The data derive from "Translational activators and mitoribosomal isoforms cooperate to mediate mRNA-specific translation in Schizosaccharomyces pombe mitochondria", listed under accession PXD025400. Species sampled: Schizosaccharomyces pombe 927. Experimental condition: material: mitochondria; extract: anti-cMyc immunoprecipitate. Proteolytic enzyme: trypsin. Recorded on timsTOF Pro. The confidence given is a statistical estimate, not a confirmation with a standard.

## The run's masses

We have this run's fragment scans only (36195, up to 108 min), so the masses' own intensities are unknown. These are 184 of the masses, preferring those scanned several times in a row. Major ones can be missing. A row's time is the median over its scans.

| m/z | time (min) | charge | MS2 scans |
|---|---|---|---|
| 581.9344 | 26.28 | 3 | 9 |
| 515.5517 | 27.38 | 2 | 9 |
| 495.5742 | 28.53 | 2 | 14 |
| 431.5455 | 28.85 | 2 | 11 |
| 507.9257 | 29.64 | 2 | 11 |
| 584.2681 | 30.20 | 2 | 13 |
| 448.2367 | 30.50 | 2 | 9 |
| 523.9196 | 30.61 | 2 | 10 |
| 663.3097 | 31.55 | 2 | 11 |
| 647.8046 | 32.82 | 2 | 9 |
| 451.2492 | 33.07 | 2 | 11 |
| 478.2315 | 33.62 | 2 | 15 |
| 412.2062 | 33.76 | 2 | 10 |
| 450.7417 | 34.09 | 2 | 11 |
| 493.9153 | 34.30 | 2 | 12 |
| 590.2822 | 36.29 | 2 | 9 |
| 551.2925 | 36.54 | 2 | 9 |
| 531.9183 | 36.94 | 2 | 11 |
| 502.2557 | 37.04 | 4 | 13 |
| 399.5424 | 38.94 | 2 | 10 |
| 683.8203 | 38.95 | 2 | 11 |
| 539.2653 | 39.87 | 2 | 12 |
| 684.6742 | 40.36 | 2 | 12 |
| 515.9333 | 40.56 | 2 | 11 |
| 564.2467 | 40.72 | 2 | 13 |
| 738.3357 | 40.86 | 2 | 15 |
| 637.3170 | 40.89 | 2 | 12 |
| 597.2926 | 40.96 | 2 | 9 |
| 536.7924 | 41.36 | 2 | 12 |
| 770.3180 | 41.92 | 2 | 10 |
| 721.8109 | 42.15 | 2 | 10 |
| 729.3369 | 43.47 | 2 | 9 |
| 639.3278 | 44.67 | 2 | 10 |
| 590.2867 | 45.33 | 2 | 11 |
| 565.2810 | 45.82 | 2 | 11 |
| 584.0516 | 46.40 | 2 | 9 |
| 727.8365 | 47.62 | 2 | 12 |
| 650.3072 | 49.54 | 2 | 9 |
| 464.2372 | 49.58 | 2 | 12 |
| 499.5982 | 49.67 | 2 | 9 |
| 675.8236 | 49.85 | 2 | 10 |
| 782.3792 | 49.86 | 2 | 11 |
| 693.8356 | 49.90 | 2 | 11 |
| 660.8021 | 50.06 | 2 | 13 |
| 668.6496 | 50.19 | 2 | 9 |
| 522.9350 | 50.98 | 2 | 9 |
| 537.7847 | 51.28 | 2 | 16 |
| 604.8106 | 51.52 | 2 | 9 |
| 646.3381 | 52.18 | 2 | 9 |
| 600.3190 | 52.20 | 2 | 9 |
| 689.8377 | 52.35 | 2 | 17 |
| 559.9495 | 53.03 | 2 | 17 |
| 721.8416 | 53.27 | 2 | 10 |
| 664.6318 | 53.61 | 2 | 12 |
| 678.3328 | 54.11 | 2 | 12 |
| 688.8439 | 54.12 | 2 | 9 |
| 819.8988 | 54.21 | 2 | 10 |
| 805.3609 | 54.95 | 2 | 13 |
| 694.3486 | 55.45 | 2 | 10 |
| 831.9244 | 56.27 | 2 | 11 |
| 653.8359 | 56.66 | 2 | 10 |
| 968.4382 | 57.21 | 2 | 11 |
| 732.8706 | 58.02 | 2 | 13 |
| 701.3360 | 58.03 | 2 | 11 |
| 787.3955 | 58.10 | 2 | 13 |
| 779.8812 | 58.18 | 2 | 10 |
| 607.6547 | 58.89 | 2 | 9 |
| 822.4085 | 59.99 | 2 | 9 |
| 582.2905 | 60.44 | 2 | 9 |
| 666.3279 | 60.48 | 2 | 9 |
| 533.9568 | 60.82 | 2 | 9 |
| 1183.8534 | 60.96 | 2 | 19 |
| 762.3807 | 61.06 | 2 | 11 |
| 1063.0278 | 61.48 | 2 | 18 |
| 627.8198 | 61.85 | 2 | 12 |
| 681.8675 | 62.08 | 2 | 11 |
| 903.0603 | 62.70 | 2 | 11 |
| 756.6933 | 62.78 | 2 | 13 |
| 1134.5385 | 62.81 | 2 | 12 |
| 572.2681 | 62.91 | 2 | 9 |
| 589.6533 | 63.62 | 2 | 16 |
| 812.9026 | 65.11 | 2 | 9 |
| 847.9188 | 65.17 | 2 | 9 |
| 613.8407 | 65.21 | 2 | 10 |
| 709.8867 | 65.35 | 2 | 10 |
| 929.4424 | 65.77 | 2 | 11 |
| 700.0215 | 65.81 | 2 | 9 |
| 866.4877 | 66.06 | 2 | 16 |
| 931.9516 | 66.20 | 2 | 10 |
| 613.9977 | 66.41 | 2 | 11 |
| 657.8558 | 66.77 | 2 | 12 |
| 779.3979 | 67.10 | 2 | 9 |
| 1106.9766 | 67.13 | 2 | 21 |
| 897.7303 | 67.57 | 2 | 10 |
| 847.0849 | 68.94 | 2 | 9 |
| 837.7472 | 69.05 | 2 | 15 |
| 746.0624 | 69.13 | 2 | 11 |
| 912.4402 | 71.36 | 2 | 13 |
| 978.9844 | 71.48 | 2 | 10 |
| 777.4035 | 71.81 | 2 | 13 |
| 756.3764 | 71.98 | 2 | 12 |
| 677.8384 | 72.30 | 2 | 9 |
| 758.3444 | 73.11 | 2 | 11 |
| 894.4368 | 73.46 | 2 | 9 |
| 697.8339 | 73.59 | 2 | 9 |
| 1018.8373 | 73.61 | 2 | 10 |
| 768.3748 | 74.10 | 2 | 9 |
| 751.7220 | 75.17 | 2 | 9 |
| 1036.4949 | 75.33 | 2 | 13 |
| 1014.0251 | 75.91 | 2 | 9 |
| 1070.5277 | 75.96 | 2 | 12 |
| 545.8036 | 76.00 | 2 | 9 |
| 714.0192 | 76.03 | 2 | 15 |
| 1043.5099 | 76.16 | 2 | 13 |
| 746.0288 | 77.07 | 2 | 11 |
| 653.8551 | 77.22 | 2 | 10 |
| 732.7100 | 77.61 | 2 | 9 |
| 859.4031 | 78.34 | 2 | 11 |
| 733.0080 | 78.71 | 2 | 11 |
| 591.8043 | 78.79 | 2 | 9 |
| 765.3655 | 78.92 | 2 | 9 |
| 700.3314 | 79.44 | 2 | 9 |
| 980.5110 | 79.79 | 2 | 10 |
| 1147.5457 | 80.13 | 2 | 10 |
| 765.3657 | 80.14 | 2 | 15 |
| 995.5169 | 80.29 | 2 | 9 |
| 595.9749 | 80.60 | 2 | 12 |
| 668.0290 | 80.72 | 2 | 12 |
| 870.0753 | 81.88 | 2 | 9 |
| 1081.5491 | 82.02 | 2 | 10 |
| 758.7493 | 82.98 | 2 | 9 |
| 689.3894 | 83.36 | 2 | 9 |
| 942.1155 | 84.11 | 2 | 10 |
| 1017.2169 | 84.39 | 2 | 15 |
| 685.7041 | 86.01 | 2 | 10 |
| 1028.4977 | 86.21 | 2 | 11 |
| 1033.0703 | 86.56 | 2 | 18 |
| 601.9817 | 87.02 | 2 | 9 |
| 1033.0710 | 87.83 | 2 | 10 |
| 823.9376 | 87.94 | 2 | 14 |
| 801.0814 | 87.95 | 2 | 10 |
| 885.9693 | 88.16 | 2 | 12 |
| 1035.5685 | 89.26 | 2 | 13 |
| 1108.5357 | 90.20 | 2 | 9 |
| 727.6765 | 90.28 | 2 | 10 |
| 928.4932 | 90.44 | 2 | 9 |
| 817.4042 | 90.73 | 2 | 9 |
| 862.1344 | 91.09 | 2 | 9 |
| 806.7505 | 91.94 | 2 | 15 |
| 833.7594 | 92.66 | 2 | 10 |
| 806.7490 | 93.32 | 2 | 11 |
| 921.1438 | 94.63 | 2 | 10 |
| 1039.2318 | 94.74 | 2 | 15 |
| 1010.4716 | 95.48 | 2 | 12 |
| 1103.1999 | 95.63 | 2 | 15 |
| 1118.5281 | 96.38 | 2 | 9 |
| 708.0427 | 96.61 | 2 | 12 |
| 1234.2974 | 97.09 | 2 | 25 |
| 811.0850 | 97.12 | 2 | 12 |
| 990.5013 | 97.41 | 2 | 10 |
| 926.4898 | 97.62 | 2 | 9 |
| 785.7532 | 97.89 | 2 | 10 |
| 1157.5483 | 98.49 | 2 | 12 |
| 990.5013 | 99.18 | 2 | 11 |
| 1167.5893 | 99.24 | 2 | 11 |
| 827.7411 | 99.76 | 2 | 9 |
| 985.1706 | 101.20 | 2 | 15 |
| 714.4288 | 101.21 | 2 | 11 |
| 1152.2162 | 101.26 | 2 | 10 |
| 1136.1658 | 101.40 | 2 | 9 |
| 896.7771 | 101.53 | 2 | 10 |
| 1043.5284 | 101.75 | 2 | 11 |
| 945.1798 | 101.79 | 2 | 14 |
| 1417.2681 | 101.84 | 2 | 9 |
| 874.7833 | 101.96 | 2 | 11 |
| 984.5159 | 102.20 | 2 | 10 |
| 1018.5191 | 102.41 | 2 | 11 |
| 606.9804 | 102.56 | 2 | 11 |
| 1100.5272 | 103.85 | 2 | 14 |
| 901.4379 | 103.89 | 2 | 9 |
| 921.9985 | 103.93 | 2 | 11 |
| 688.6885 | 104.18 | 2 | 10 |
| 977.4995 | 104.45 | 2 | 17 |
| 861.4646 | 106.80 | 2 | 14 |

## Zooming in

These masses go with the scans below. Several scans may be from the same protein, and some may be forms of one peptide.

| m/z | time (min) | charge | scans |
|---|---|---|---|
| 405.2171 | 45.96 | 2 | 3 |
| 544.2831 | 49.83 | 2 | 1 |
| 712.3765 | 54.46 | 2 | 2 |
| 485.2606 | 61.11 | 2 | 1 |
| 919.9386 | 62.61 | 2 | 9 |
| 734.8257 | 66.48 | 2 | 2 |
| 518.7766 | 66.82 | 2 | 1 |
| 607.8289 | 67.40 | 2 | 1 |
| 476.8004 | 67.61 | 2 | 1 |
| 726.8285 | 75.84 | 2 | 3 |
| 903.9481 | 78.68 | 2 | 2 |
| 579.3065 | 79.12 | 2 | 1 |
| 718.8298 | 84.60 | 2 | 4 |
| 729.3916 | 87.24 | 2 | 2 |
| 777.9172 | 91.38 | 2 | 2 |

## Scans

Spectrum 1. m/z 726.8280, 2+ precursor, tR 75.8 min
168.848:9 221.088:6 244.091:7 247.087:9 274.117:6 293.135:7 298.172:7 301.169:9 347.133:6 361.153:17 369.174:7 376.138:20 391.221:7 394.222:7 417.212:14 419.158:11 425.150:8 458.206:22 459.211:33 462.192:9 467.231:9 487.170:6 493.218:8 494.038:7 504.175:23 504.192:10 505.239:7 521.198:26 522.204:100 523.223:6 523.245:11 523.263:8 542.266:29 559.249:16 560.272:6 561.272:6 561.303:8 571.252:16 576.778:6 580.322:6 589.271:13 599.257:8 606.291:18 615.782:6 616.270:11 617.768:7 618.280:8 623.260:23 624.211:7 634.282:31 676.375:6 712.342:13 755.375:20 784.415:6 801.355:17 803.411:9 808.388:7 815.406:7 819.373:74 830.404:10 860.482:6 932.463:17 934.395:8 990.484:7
Best candidate: GDQYGLPVTPMM(+15.99)Q (possible) or GDQYGLPVTPM(+15.99)MQ (unlikely)
The doubt is over which residue is modified.
Ion assignments under the best match:
522.204 y4
819.373 y7
634.282 b6
521.198 b5
504.175 b5-NH3
458.206 y4-CH4SO
376.138 PMM(+15.99) internal
755.375 y7-CH4SO
606.291 a6
932.463 y8
361.153 y3-CH4SO
801.355 y7-H2O
616.270 b6-H2O
830.404 b8
504.192 y4-H2O
425.150 y3

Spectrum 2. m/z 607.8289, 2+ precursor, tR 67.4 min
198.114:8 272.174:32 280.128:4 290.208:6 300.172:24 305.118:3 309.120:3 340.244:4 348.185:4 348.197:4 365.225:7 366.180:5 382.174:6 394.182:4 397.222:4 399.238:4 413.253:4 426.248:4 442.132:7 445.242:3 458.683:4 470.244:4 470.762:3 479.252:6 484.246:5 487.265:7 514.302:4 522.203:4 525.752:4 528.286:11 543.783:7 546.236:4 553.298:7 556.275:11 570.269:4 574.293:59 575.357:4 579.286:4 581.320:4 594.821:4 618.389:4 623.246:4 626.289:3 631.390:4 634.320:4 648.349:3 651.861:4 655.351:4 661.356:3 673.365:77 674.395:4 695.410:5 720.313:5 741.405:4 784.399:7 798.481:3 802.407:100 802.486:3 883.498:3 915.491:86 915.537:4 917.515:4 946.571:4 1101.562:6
Best candidate: LWIEVSGASPR (confident)
Ion assignments:
802.407 y8
915.491 y9
673.365 y7
574.293 y6
272.174 y2
300.172 b2
556.275 y6-H2O
528.286 WIEV internal
784.399 y8-H2O
487.265 y5
1101.562 y10
655.351 y7-H2O
413.253 b3
470.244 y5-NH3

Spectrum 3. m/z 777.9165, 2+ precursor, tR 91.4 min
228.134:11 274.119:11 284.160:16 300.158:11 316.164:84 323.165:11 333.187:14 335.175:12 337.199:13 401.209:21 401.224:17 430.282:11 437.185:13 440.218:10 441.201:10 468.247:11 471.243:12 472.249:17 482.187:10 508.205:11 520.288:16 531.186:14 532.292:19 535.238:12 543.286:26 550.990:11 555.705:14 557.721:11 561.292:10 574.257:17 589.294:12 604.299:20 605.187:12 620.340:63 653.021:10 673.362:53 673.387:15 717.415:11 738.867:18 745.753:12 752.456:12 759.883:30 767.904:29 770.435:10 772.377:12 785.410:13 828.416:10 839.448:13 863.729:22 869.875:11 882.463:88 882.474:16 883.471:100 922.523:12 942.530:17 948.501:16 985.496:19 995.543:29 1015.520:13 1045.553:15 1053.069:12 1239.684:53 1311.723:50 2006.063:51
Best candidate: PFAPFLPEIAAPER (confident)
Ion assignments:
882.463 y8
316.164 b3
620.340 y11²⁺
673.362 b6
1239.684 y11
995.543 y9
543.286 y5
401.209 y3
472.249 y4
785.410 y7
770.435 b7

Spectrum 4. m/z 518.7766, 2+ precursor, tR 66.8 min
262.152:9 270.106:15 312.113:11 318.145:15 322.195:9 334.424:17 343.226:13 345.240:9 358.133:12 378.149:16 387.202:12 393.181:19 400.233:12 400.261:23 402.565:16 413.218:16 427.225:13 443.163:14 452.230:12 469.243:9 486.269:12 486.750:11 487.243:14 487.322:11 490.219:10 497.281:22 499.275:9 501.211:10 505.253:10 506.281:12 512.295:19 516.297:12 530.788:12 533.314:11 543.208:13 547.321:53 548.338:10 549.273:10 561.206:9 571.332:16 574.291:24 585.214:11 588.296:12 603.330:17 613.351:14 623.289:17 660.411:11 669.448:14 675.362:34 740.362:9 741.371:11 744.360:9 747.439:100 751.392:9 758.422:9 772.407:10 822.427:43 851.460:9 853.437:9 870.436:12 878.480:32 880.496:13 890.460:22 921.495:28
Best candidate: SAMSIFGPVK (confident)
Ion assignments:
747.439 y7
547.321 y5
878.480 y8
400.261 y4
890.460 b9
660.411 y6
322.195 y6-NH3²⁺

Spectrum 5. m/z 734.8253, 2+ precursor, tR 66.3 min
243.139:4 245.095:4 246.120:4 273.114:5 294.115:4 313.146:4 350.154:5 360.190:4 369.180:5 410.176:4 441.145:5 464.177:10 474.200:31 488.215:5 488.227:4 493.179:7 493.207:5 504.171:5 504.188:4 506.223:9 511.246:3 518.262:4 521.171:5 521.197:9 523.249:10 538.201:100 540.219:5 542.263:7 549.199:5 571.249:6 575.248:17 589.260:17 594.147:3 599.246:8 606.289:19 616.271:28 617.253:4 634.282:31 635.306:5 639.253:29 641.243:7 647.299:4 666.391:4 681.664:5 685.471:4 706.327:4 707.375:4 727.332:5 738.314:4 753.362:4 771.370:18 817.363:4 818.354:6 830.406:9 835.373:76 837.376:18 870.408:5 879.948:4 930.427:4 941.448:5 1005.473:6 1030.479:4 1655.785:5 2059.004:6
Best candidate: GDQYGLPVTPM(+15.99)M(+15.99)Q (confident)
Ion assignments:
538.201 y4
835.373 y7
474.200 y4-CH4SO
634.282 b6
639.253 y5
616.271 b6-H2O
606.289 a6
771.370 y7-CH4SO
575.248 y5-CH4SO
464.177 b4
830.406 b8
521.197 b5
493.179 TPM(+15.99)M(+15.99) internal
542.263 PVTPM(+15.99) internal
1005.473 y9
818.354 y7-NH3
493.207 a5
504.171 b5-NH3
521.171 y4-NH3
441.145 y3
930.427 y8-H2O
294.115 y2
738.314 y6
617.253 b6-NH3
817.363 y7-H2O
245.095 PM(+15.99) internal

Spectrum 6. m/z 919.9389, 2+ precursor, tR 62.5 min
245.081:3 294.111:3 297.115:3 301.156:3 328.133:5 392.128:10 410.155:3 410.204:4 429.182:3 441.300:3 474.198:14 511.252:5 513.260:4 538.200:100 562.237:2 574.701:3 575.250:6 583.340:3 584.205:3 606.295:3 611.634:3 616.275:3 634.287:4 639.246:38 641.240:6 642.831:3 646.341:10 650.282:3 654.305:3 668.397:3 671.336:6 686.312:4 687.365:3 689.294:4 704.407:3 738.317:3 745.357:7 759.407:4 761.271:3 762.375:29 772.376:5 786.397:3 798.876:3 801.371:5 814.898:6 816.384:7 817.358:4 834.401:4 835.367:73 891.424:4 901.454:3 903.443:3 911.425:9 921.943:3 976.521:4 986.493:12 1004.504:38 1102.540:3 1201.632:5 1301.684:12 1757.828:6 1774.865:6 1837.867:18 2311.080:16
Against scan 5, the neutral mass is about 370.23 Da heavier. Recurring here: that scan's y2, y4, y5, y6 and y7. Moved by the same mass: that scan's b4 to 834.401 (b7 here), b5 to 891.424 (b8 here), b6 to 1004.504 (b9 here).
Best candidate: EIKGDQYGLPVTPM(+15.99)M(+15.99)Q (confident)
Ion assignments:
538.200 y4
835.367 y7
1004.504 b9
639.246 y5
474.198 y4-CH4SO
986.493 b9-H2O
1301.684 b12
392.128 PM(+15.99)M(+15.99) internal
911.425 p-NH3²⁺
816.384 b7-H2O
575.250 y5-CH4SO
671.336 b6
891.424 b8
834.401 b7
642.831 b12-NH3²⁺
294.111 y2
654.305 b6-NH3
738.317 y6
798.876 y14²⁺

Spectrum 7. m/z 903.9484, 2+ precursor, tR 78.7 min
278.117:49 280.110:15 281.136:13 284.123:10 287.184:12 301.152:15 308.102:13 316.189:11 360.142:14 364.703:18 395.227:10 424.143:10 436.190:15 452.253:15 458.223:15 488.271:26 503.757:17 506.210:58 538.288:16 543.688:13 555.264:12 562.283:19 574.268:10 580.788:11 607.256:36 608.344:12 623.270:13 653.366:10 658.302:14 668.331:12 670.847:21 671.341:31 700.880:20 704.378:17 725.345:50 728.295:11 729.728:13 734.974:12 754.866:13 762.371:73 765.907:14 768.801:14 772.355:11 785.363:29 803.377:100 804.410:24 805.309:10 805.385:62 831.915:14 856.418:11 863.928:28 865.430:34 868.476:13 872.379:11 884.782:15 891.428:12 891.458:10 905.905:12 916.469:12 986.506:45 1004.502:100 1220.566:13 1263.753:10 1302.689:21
Compared with scan 6, the neutral mass is about 31.98 Da lighter. Recurring here: that scan's b6, b8 and b9. Moved by the same mass: scan 6's y4 to 506.210, y5 to 607.256, y7 to 803.377.
Best candidate: EIKGDQYGLPVTPMMQ (probable)
Ion assignments:
803.377 y7
1004.502 b9
506.210 y4
278.117 y2
986.506 b9-H2O
607.256 y5
671.341 b6
785.363 y7-H2O
301.152 KGD internal
360.142 PMM internal
891.428 b8
916.469 y8
395.227 PVTP internal

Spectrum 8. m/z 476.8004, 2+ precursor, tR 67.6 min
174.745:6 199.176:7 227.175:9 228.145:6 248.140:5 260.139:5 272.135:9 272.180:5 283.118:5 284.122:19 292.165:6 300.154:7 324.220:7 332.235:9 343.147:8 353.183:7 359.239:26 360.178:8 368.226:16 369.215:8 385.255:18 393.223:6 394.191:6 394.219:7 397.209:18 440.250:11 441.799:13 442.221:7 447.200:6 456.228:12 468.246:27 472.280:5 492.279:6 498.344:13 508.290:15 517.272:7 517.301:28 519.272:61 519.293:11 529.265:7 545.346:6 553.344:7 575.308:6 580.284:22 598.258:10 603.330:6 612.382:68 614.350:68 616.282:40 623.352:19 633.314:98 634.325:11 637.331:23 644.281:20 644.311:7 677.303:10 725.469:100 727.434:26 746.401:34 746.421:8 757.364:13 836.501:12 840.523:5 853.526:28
Best candidate: VQLNLPIR (confident)
Ion assignments:
725.469 y6
612.382 y5
853.526 y7
385.255 y3
368.226 y3-NH3
498.344 y4
836.501 y7-NH3

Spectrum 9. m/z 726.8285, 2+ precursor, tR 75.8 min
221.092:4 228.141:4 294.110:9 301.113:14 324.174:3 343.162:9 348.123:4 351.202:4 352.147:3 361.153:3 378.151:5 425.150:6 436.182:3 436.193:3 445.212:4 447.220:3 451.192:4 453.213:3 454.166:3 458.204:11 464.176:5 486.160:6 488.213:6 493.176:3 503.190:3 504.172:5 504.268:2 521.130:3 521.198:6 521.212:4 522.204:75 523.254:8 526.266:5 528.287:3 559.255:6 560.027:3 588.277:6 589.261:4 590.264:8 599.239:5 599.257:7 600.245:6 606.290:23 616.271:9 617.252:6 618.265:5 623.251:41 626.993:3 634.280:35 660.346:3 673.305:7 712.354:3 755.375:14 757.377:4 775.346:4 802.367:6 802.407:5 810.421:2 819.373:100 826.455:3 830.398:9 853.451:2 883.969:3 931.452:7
Against scan 5, this peptide measures about 15.99 Da lighter. Recurring here: scan 5's b4, b5, b6, b8 and y2. Moved by the same mass: that scan's y3 to 425.150, y4 to 522.204, y5 to 623.251, y7 to 819.373.
Best candidate: GDQYGLPVTPMM(+15.99)Q (probable) or GDQYGLPVTPM(+15.99)MQ (unlikely)
The doubt is over which residue is modified.
Ion assignments under the best match:
819.373 y7
522.204 y4
623.251 y5
634.280 b6
606.290 a6
301.113 b3
755.375 y7-CH4SO
458.204 y4-CH4SO
830.398 b8
616.271 b6-H2O
294.110 y2
931.452 b9
673.305 PVTPMM(+15.99) internal
617.252 b6-NH3
521.198 b5
425.150 y3
559.255 y5-CH4SO
526.266 PVTPM internal
464.176 b4
802.407 a8
504.172 b5-NH3
221.092 YG internal
361.153 y3-CH4SO
503.190 b5-H2O
436.182 a4

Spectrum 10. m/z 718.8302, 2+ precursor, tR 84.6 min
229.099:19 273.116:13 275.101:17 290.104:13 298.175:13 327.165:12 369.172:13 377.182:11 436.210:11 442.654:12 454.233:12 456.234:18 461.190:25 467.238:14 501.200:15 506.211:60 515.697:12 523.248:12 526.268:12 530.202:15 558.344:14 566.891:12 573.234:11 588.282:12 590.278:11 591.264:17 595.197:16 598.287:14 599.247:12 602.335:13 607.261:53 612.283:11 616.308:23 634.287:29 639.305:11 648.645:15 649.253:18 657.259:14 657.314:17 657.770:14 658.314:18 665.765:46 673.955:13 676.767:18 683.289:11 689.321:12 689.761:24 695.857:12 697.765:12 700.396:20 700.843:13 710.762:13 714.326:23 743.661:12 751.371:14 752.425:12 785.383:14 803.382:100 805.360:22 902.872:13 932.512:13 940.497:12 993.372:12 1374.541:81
Relative to scan 9, the neutral mass is about 16.00 Da lighter. Shared peaks include that scan's b6. Moved by the same mass: that scan's y4 to 506.211, y5 to 607.261, y7 to 803.382.
Best candidate: GDQYGLPVTPMMQ (probable)
Ion assignments:
803.382 y7
506.211 y4
607.261 y5
634.287 b6
461.190 TPMM internal
657.314 PVTPMM internal
785.383 y7-H2O
298.175 PVT internal
273.116 a3
526.268 PVTPM internal

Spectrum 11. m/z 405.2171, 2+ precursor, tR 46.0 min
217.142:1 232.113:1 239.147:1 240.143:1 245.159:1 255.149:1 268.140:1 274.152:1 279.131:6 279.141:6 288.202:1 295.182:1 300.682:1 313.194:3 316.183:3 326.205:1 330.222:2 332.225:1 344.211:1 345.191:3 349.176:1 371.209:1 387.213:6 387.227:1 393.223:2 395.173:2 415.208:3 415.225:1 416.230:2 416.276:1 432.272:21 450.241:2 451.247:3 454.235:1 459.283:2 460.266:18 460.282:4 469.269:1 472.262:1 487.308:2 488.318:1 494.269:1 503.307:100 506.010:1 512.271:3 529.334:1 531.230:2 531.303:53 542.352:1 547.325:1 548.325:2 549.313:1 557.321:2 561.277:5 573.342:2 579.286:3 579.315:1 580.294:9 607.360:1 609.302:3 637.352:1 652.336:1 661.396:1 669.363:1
Best candidate: no confident match

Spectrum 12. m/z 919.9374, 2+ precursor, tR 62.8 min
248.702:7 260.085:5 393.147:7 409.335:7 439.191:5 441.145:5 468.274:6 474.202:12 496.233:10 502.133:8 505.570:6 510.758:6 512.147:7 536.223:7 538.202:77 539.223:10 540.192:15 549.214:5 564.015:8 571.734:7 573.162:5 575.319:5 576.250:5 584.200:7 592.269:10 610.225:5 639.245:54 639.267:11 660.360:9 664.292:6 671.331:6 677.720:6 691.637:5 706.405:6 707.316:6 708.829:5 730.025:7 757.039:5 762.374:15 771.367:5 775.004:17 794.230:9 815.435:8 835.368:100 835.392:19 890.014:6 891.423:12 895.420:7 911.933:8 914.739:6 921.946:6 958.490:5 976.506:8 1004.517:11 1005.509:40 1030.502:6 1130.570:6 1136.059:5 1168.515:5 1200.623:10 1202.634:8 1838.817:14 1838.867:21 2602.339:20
Same precursor as scan 6 and at about the same time. Shared peaks include that scan's b6, b8, b9, y4, y5 and y7.
Best candidate: EIKGDQYGLPVTPM(+15.99)M(+15.99)Q (probable)
Ion assignments:
835.368 y7
538.202 y4
639.245 y5
1838.867 p
474.202 y4-CH4SO
891.423 b8
1004.517 b9
1200.623 b11
976.506 a9
671.331 b6
771.367 y7-CH4SO
1168.515 y10
441.145 y3

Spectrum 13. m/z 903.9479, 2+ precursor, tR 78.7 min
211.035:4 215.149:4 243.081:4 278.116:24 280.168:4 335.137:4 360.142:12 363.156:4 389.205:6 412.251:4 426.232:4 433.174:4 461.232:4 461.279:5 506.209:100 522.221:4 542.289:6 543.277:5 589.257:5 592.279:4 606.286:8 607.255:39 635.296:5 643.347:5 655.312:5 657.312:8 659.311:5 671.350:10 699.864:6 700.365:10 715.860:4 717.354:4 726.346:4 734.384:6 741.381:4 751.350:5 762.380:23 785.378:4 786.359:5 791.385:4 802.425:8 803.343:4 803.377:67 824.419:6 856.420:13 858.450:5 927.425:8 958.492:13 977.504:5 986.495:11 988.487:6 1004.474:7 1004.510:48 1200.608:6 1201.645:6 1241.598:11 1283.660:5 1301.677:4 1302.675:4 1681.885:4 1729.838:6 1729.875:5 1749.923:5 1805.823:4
Same precursor as scan 7 and at about the same time. Recurring here: that scan's b9, y2, y4, y5 and y7.
Best candidate: EIKGDQYGLPVTPMMQ (probable)
Ion assignments:
506.209 y4
803.377 y7
1004.510 b9
607.255 y5
278.116 y2
360.142 PMM internal
986.495 b9-H2O
700.365 b13²⁺ 13C
657.312 PVTPMM internal
699.864 b13²⁺
1200.608 b11
1283.660 b12-H2O
543.277 b5
786.359 y7-NH3
1302.675 b12 13C
1301.677 b12

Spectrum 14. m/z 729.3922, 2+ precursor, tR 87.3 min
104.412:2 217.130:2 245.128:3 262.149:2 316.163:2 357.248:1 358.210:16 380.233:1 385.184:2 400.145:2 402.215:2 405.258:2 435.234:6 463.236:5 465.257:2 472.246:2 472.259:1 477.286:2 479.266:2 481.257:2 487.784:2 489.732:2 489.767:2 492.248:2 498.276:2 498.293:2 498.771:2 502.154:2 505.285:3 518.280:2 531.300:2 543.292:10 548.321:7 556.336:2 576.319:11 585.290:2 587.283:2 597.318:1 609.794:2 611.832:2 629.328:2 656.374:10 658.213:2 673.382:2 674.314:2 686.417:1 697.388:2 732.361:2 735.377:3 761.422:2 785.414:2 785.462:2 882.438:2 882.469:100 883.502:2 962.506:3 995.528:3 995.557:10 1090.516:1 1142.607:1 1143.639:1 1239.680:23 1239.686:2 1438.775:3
Compared with scan 3, this peptide measures about 97.05 Da lighter. The peaks in common include scan 3's y4, y5, y7, y8, y9 and y11. Moved by the same mass: scan 3's b6 to 576.319 (b5 here), b7 to 673.382 (b6 here).
Best candidate: FAPFLPEIAAPER (confident)
Ion assignments:
882.469 y8
1239.680 y11
358.210 PFL internal
576.319 b5
995.557 y9
543.292 y5
656.374 y6
548.321 a5
463.236 b4
245.128 PF internal
785.414 y7
498.276 y9²⁺
673.382 b6
611.832 y11-NH3²⁺
316.163 b3
697.388 PFLPEI internal
472.246 y4
489.767 y9-NH3²⁺
1142.607 y10

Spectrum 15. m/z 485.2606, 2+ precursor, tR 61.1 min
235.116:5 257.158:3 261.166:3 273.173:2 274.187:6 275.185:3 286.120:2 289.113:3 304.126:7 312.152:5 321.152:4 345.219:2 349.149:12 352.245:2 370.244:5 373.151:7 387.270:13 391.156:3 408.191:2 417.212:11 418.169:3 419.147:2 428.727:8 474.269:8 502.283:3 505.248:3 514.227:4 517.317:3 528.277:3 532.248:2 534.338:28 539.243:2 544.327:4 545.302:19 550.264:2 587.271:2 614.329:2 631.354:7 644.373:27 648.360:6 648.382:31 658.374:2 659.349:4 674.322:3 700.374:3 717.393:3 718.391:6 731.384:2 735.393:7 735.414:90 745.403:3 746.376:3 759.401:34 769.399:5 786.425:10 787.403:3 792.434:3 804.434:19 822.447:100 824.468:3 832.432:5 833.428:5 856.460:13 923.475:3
Best candidate: FSSNFLVR (confident)
Ion assignments:
822.447 y7
735.414 y6
648.382 y5
534.338 y4
804.434 y7-H2O
387.270 y3
349.149 SNF internal
474.269 NFLV internal
631.354 y5-NH3
304.126 b3-H2O
718.391 y6-NH3
274.187 y2
370.244 y3-NH3
289.113 SSN internal
257.158 y2-NH3
418.169 b4-H2O
517.317 y4-NH3

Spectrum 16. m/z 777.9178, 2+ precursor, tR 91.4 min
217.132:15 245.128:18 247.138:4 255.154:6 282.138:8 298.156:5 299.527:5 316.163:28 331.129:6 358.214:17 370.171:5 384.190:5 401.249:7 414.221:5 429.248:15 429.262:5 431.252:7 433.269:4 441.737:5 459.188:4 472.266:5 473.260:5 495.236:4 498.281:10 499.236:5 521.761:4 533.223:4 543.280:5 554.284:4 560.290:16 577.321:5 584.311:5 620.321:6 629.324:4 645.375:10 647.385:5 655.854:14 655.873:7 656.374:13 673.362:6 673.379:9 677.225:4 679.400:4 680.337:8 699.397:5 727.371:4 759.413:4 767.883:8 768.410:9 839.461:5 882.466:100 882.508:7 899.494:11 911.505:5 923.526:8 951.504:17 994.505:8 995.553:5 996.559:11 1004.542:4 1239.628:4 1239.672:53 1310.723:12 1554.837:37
The same precursor as scan 3 and at about the same time. Shared peaks include scan 3's b3, y5, y8, y9 and y11.
Best candidate: PFAPFLPEIAAPER (likely)
Ion assignments:
882.466 y8
1239.672 y11
1554.837 p
316.163 b3
245.128 b2
358.214 PFL internal
560.290 b5
429.248 APFL internal
217.132 a2
655.854 y12²⁺
656.374 y6
1310.723 y12
498.281 y9²⁺
645.375 a6
673.379 b6
543.280 y5
384.190 y3-NH3
584.311 PFLPE internal
995.553 y9
298.156 b3-H2O
441.737 y8²⁺

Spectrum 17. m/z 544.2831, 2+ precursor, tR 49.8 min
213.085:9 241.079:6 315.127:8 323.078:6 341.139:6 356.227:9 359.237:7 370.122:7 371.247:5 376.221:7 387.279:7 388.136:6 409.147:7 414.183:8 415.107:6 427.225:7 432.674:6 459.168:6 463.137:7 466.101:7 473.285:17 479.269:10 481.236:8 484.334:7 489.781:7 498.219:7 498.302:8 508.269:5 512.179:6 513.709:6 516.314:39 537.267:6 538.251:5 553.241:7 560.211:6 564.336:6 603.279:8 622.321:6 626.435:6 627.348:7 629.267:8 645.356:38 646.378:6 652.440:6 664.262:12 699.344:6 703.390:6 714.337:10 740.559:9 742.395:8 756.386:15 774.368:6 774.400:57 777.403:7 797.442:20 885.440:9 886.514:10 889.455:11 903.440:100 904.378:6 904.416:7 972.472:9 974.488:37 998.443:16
Best candidate: LAEEEELVR (confident)
Ion assignments:
903.440 y7
774.400 y6
516.314 y4
645.356 y5
974.488 y8
756.386 y6-H2O
885.440 y7-H2O
498.302 y4-H2O
627.348 y5-H2O
370.122 EEE-H2O internal
388.136 EEE internal

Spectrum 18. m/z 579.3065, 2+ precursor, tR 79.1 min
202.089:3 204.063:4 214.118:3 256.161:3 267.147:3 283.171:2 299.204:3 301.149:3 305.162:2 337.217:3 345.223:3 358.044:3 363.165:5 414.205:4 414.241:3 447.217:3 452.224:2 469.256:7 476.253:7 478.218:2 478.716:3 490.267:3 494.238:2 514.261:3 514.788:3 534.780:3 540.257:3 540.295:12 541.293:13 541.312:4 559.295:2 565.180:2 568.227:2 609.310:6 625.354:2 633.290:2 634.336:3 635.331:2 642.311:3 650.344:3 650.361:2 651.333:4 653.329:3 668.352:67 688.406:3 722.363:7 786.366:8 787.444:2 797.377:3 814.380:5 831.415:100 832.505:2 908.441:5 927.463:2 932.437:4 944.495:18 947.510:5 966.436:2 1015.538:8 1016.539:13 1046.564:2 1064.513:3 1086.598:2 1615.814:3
Best candidate: AAALYQAFFR (confident)
Ion assignments:
831.415 y6
668.352 y5
944.495 y7
540.295 y4
1015.538 y8
476.253 ALYQ internal
469.256 y3
363.165 YQA internal
490.267 b5
214.118 b3
305.162 y2-NH3
494.238 QAFF internal

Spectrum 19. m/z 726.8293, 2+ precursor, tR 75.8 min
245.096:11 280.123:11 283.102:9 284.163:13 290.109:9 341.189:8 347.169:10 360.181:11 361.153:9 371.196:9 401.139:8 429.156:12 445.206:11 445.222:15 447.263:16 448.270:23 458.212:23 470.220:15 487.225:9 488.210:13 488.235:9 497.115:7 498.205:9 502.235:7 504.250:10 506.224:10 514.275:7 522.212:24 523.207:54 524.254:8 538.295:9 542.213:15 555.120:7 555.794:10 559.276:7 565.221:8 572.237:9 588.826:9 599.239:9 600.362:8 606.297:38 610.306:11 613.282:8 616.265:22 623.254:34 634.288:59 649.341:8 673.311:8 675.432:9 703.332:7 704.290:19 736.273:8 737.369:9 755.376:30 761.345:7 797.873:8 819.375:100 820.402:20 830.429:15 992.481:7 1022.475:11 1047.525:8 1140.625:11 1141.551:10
Best candidate: GDQYGLPVTPM(+15.99)MQ (possible) or GDQYGLPVTPMM(+15.99)Q (possible)
The doubt is over which residue is modified.
Ion assignments under the best match:
819.375 y7
634.288 b6
623.254 y5
755.376 y7-CH4SO
522.212 y4
616.265 b6-H2O
361.153 y3-CH4SO
283.102 b3-H2O

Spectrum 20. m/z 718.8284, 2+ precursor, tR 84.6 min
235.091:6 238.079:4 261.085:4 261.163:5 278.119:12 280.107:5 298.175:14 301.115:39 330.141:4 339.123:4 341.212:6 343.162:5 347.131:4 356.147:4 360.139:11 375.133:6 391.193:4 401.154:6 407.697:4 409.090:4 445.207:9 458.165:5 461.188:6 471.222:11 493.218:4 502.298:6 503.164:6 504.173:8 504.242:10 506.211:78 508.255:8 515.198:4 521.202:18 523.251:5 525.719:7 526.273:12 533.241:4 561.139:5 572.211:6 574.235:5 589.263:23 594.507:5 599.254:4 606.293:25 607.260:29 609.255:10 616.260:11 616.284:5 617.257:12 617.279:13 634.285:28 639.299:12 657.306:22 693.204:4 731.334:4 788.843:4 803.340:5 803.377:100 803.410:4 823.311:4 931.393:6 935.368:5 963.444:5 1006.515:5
Same precursor as scan 10 and at about the same time. The peaks in common include that scan's b6, y4, y5 and y7.
Best candidate: GDQYGLPVTPMMQ (confident)
Ion assignments:
803.377 y7
506.211 y4
301.115 b3
607.260 y5
634.285 b6
606.293 a6
521.202 b5
298.175 PVT internal
526.273 PVTPM internal
278.119 y2
617.257 b6-NH3
360.139 PMM internal
504.173 b5-NH3
461.188 TPMM internal
616.284 b6-H2O
731.334 b7

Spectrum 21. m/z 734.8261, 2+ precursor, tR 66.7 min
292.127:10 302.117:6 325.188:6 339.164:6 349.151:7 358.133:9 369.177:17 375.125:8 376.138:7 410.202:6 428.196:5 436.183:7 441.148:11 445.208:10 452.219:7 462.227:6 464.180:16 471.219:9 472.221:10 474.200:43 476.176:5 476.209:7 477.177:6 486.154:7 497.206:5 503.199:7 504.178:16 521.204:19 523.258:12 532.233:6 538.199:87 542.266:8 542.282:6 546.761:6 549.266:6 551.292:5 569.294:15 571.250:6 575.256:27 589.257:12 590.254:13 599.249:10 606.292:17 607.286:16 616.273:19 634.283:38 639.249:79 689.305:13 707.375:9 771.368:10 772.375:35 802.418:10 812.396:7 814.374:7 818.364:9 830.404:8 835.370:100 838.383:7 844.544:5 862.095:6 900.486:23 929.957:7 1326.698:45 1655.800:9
Same precursor as scan 5 and at about the same time. Recurring here: scan 5's b4, b5, b6, b8, y3, y4, y5 and y7.
Best candidate: GDQYGLPVTPM(+15.99)M(+15.99)Q (confident)
Ion assignments:
835.370 y7
538.199 y4
639.249 y5
474.200 y4-CH4SO
634.283 b6
521.204 b5
616.273 b6-H2O
606.292 a6
464.180 b4
504.178 b5-NH3
689.305 PVTPM(+15.99)M(+15.99) internal
441.148 y3
771.368 y7-CH4SO
542.266 PVTPM(+15.99) internal
830.404 b8
349.151 QYG internal
436.183 a4
812.396 b8-H2O

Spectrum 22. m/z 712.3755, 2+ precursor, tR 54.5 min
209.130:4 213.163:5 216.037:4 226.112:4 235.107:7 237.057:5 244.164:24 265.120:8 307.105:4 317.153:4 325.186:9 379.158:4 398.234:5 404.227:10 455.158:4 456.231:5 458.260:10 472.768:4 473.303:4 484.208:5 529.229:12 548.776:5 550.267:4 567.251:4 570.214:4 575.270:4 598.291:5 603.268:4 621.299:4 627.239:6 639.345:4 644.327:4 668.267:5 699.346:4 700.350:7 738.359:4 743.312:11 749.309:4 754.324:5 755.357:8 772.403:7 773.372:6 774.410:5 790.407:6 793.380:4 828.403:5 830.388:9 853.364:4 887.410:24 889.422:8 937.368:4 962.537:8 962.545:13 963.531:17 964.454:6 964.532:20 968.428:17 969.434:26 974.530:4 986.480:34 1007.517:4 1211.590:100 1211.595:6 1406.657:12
Best candidate: IVPQVGGEADVDPK (confident)
Ion assignments:
1211.590 y12
986.480 y10
244.164 y2
887.410 y9
458.260 y4
830.388 y8
325.186 VPQ internal
755.357 y7-H2O
773.372 y7
213.163 b2
644.327 y6

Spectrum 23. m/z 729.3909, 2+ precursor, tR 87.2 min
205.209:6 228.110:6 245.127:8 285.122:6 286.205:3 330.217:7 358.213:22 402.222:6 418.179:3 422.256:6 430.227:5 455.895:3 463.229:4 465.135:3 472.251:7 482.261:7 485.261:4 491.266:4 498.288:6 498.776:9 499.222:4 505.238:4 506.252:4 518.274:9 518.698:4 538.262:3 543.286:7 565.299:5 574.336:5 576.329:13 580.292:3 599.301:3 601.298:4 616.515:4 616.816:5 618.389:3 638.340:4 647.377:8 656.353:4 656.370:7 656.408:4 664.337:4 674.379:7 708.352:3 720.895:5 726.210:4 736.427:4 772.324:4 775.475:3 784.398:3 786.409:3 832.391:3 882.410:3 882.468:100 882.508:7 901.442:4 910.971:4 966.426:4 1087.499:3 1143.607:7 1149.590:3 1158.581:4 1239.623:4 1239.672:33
The same precursor as scan 14 and at about the same time. Recurring here: scan 14's b4, b5, y4, y5, y6, y8, y9²⁺ and y11.
Best candidate: FAPFLPEIAAPER (confident)
Ion assignments:
882.468 y8
1239.672 y11
358.213 PFL internal
576.329 b5
482.261 PEIAA internal
656.370 y6
472.251 y4
543.286 y5
498.288 y9²⁺
463.229 b4
784.398 b7-H2O

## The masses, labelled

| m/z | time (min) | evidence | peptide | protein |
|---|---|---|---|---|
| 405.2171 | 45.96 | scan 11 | unlabelled | - |
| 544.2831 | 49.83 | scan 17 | LAEEEELVR | cul1 |
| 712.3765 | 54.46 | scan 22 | IVPQVGGEADVDPK | cul1 |
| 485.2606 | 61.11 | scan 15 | FSSNFLVR | sec61 |
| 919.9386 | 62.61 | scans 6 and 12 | EIKGDQYGLPVTPM(+15.99)M(+15.99)Q | sec61 |
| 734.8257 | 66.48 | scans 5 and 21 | GDQYGLPVTPM(+15.99)M(+15.99)Q | sec61 |
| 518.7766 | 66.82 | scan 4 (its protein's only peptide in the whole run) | SAMSIFGPVK | nxt3 (rests on one peptide) |
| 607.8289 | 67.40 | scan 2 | LWIEVSGASPR | sec61 |
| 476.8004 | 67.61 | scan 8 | VQLNLPIR | cul1 |
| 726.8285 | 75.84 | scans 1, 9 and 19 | GDQYGLPVTPMM(+15.99)Q (site uncertain) | sec61 |
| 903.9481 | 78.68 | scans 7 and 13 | EIKGDQYGLPVTPMMQ | sec61 |
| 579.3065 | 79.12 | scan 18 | AAALYQAFFR | sec61 |
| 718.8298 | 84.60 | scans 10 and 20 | GDQYGLPVTPMMQ | sec61 |
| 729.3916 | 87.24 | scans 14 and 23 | FAPFLPEIAAPER | sec61 |
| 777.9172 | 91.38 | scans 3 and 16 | PFAPFLPEIAAPER | sec61 |

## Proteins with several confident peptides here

- Scans 1, 2, 3, 5, 6, 7, 9, 10, 12, 13, 14, 15, 18, 19, 20, 21 and 23: 7 peptides of Protein transport protein sec61 subunit alpha (sec61, P79088). These scans cover residues 12-25, 229-238, 321-328, 378-388 and 464-479 of its 479 residues. Scan 16 may belong here too.
- Scans 8, 17 and 22: 3 peptides of Cullin-1 (cul1, O13790). These scans cover residues 261-269, 348-361 and 675-682 of its 767 residues.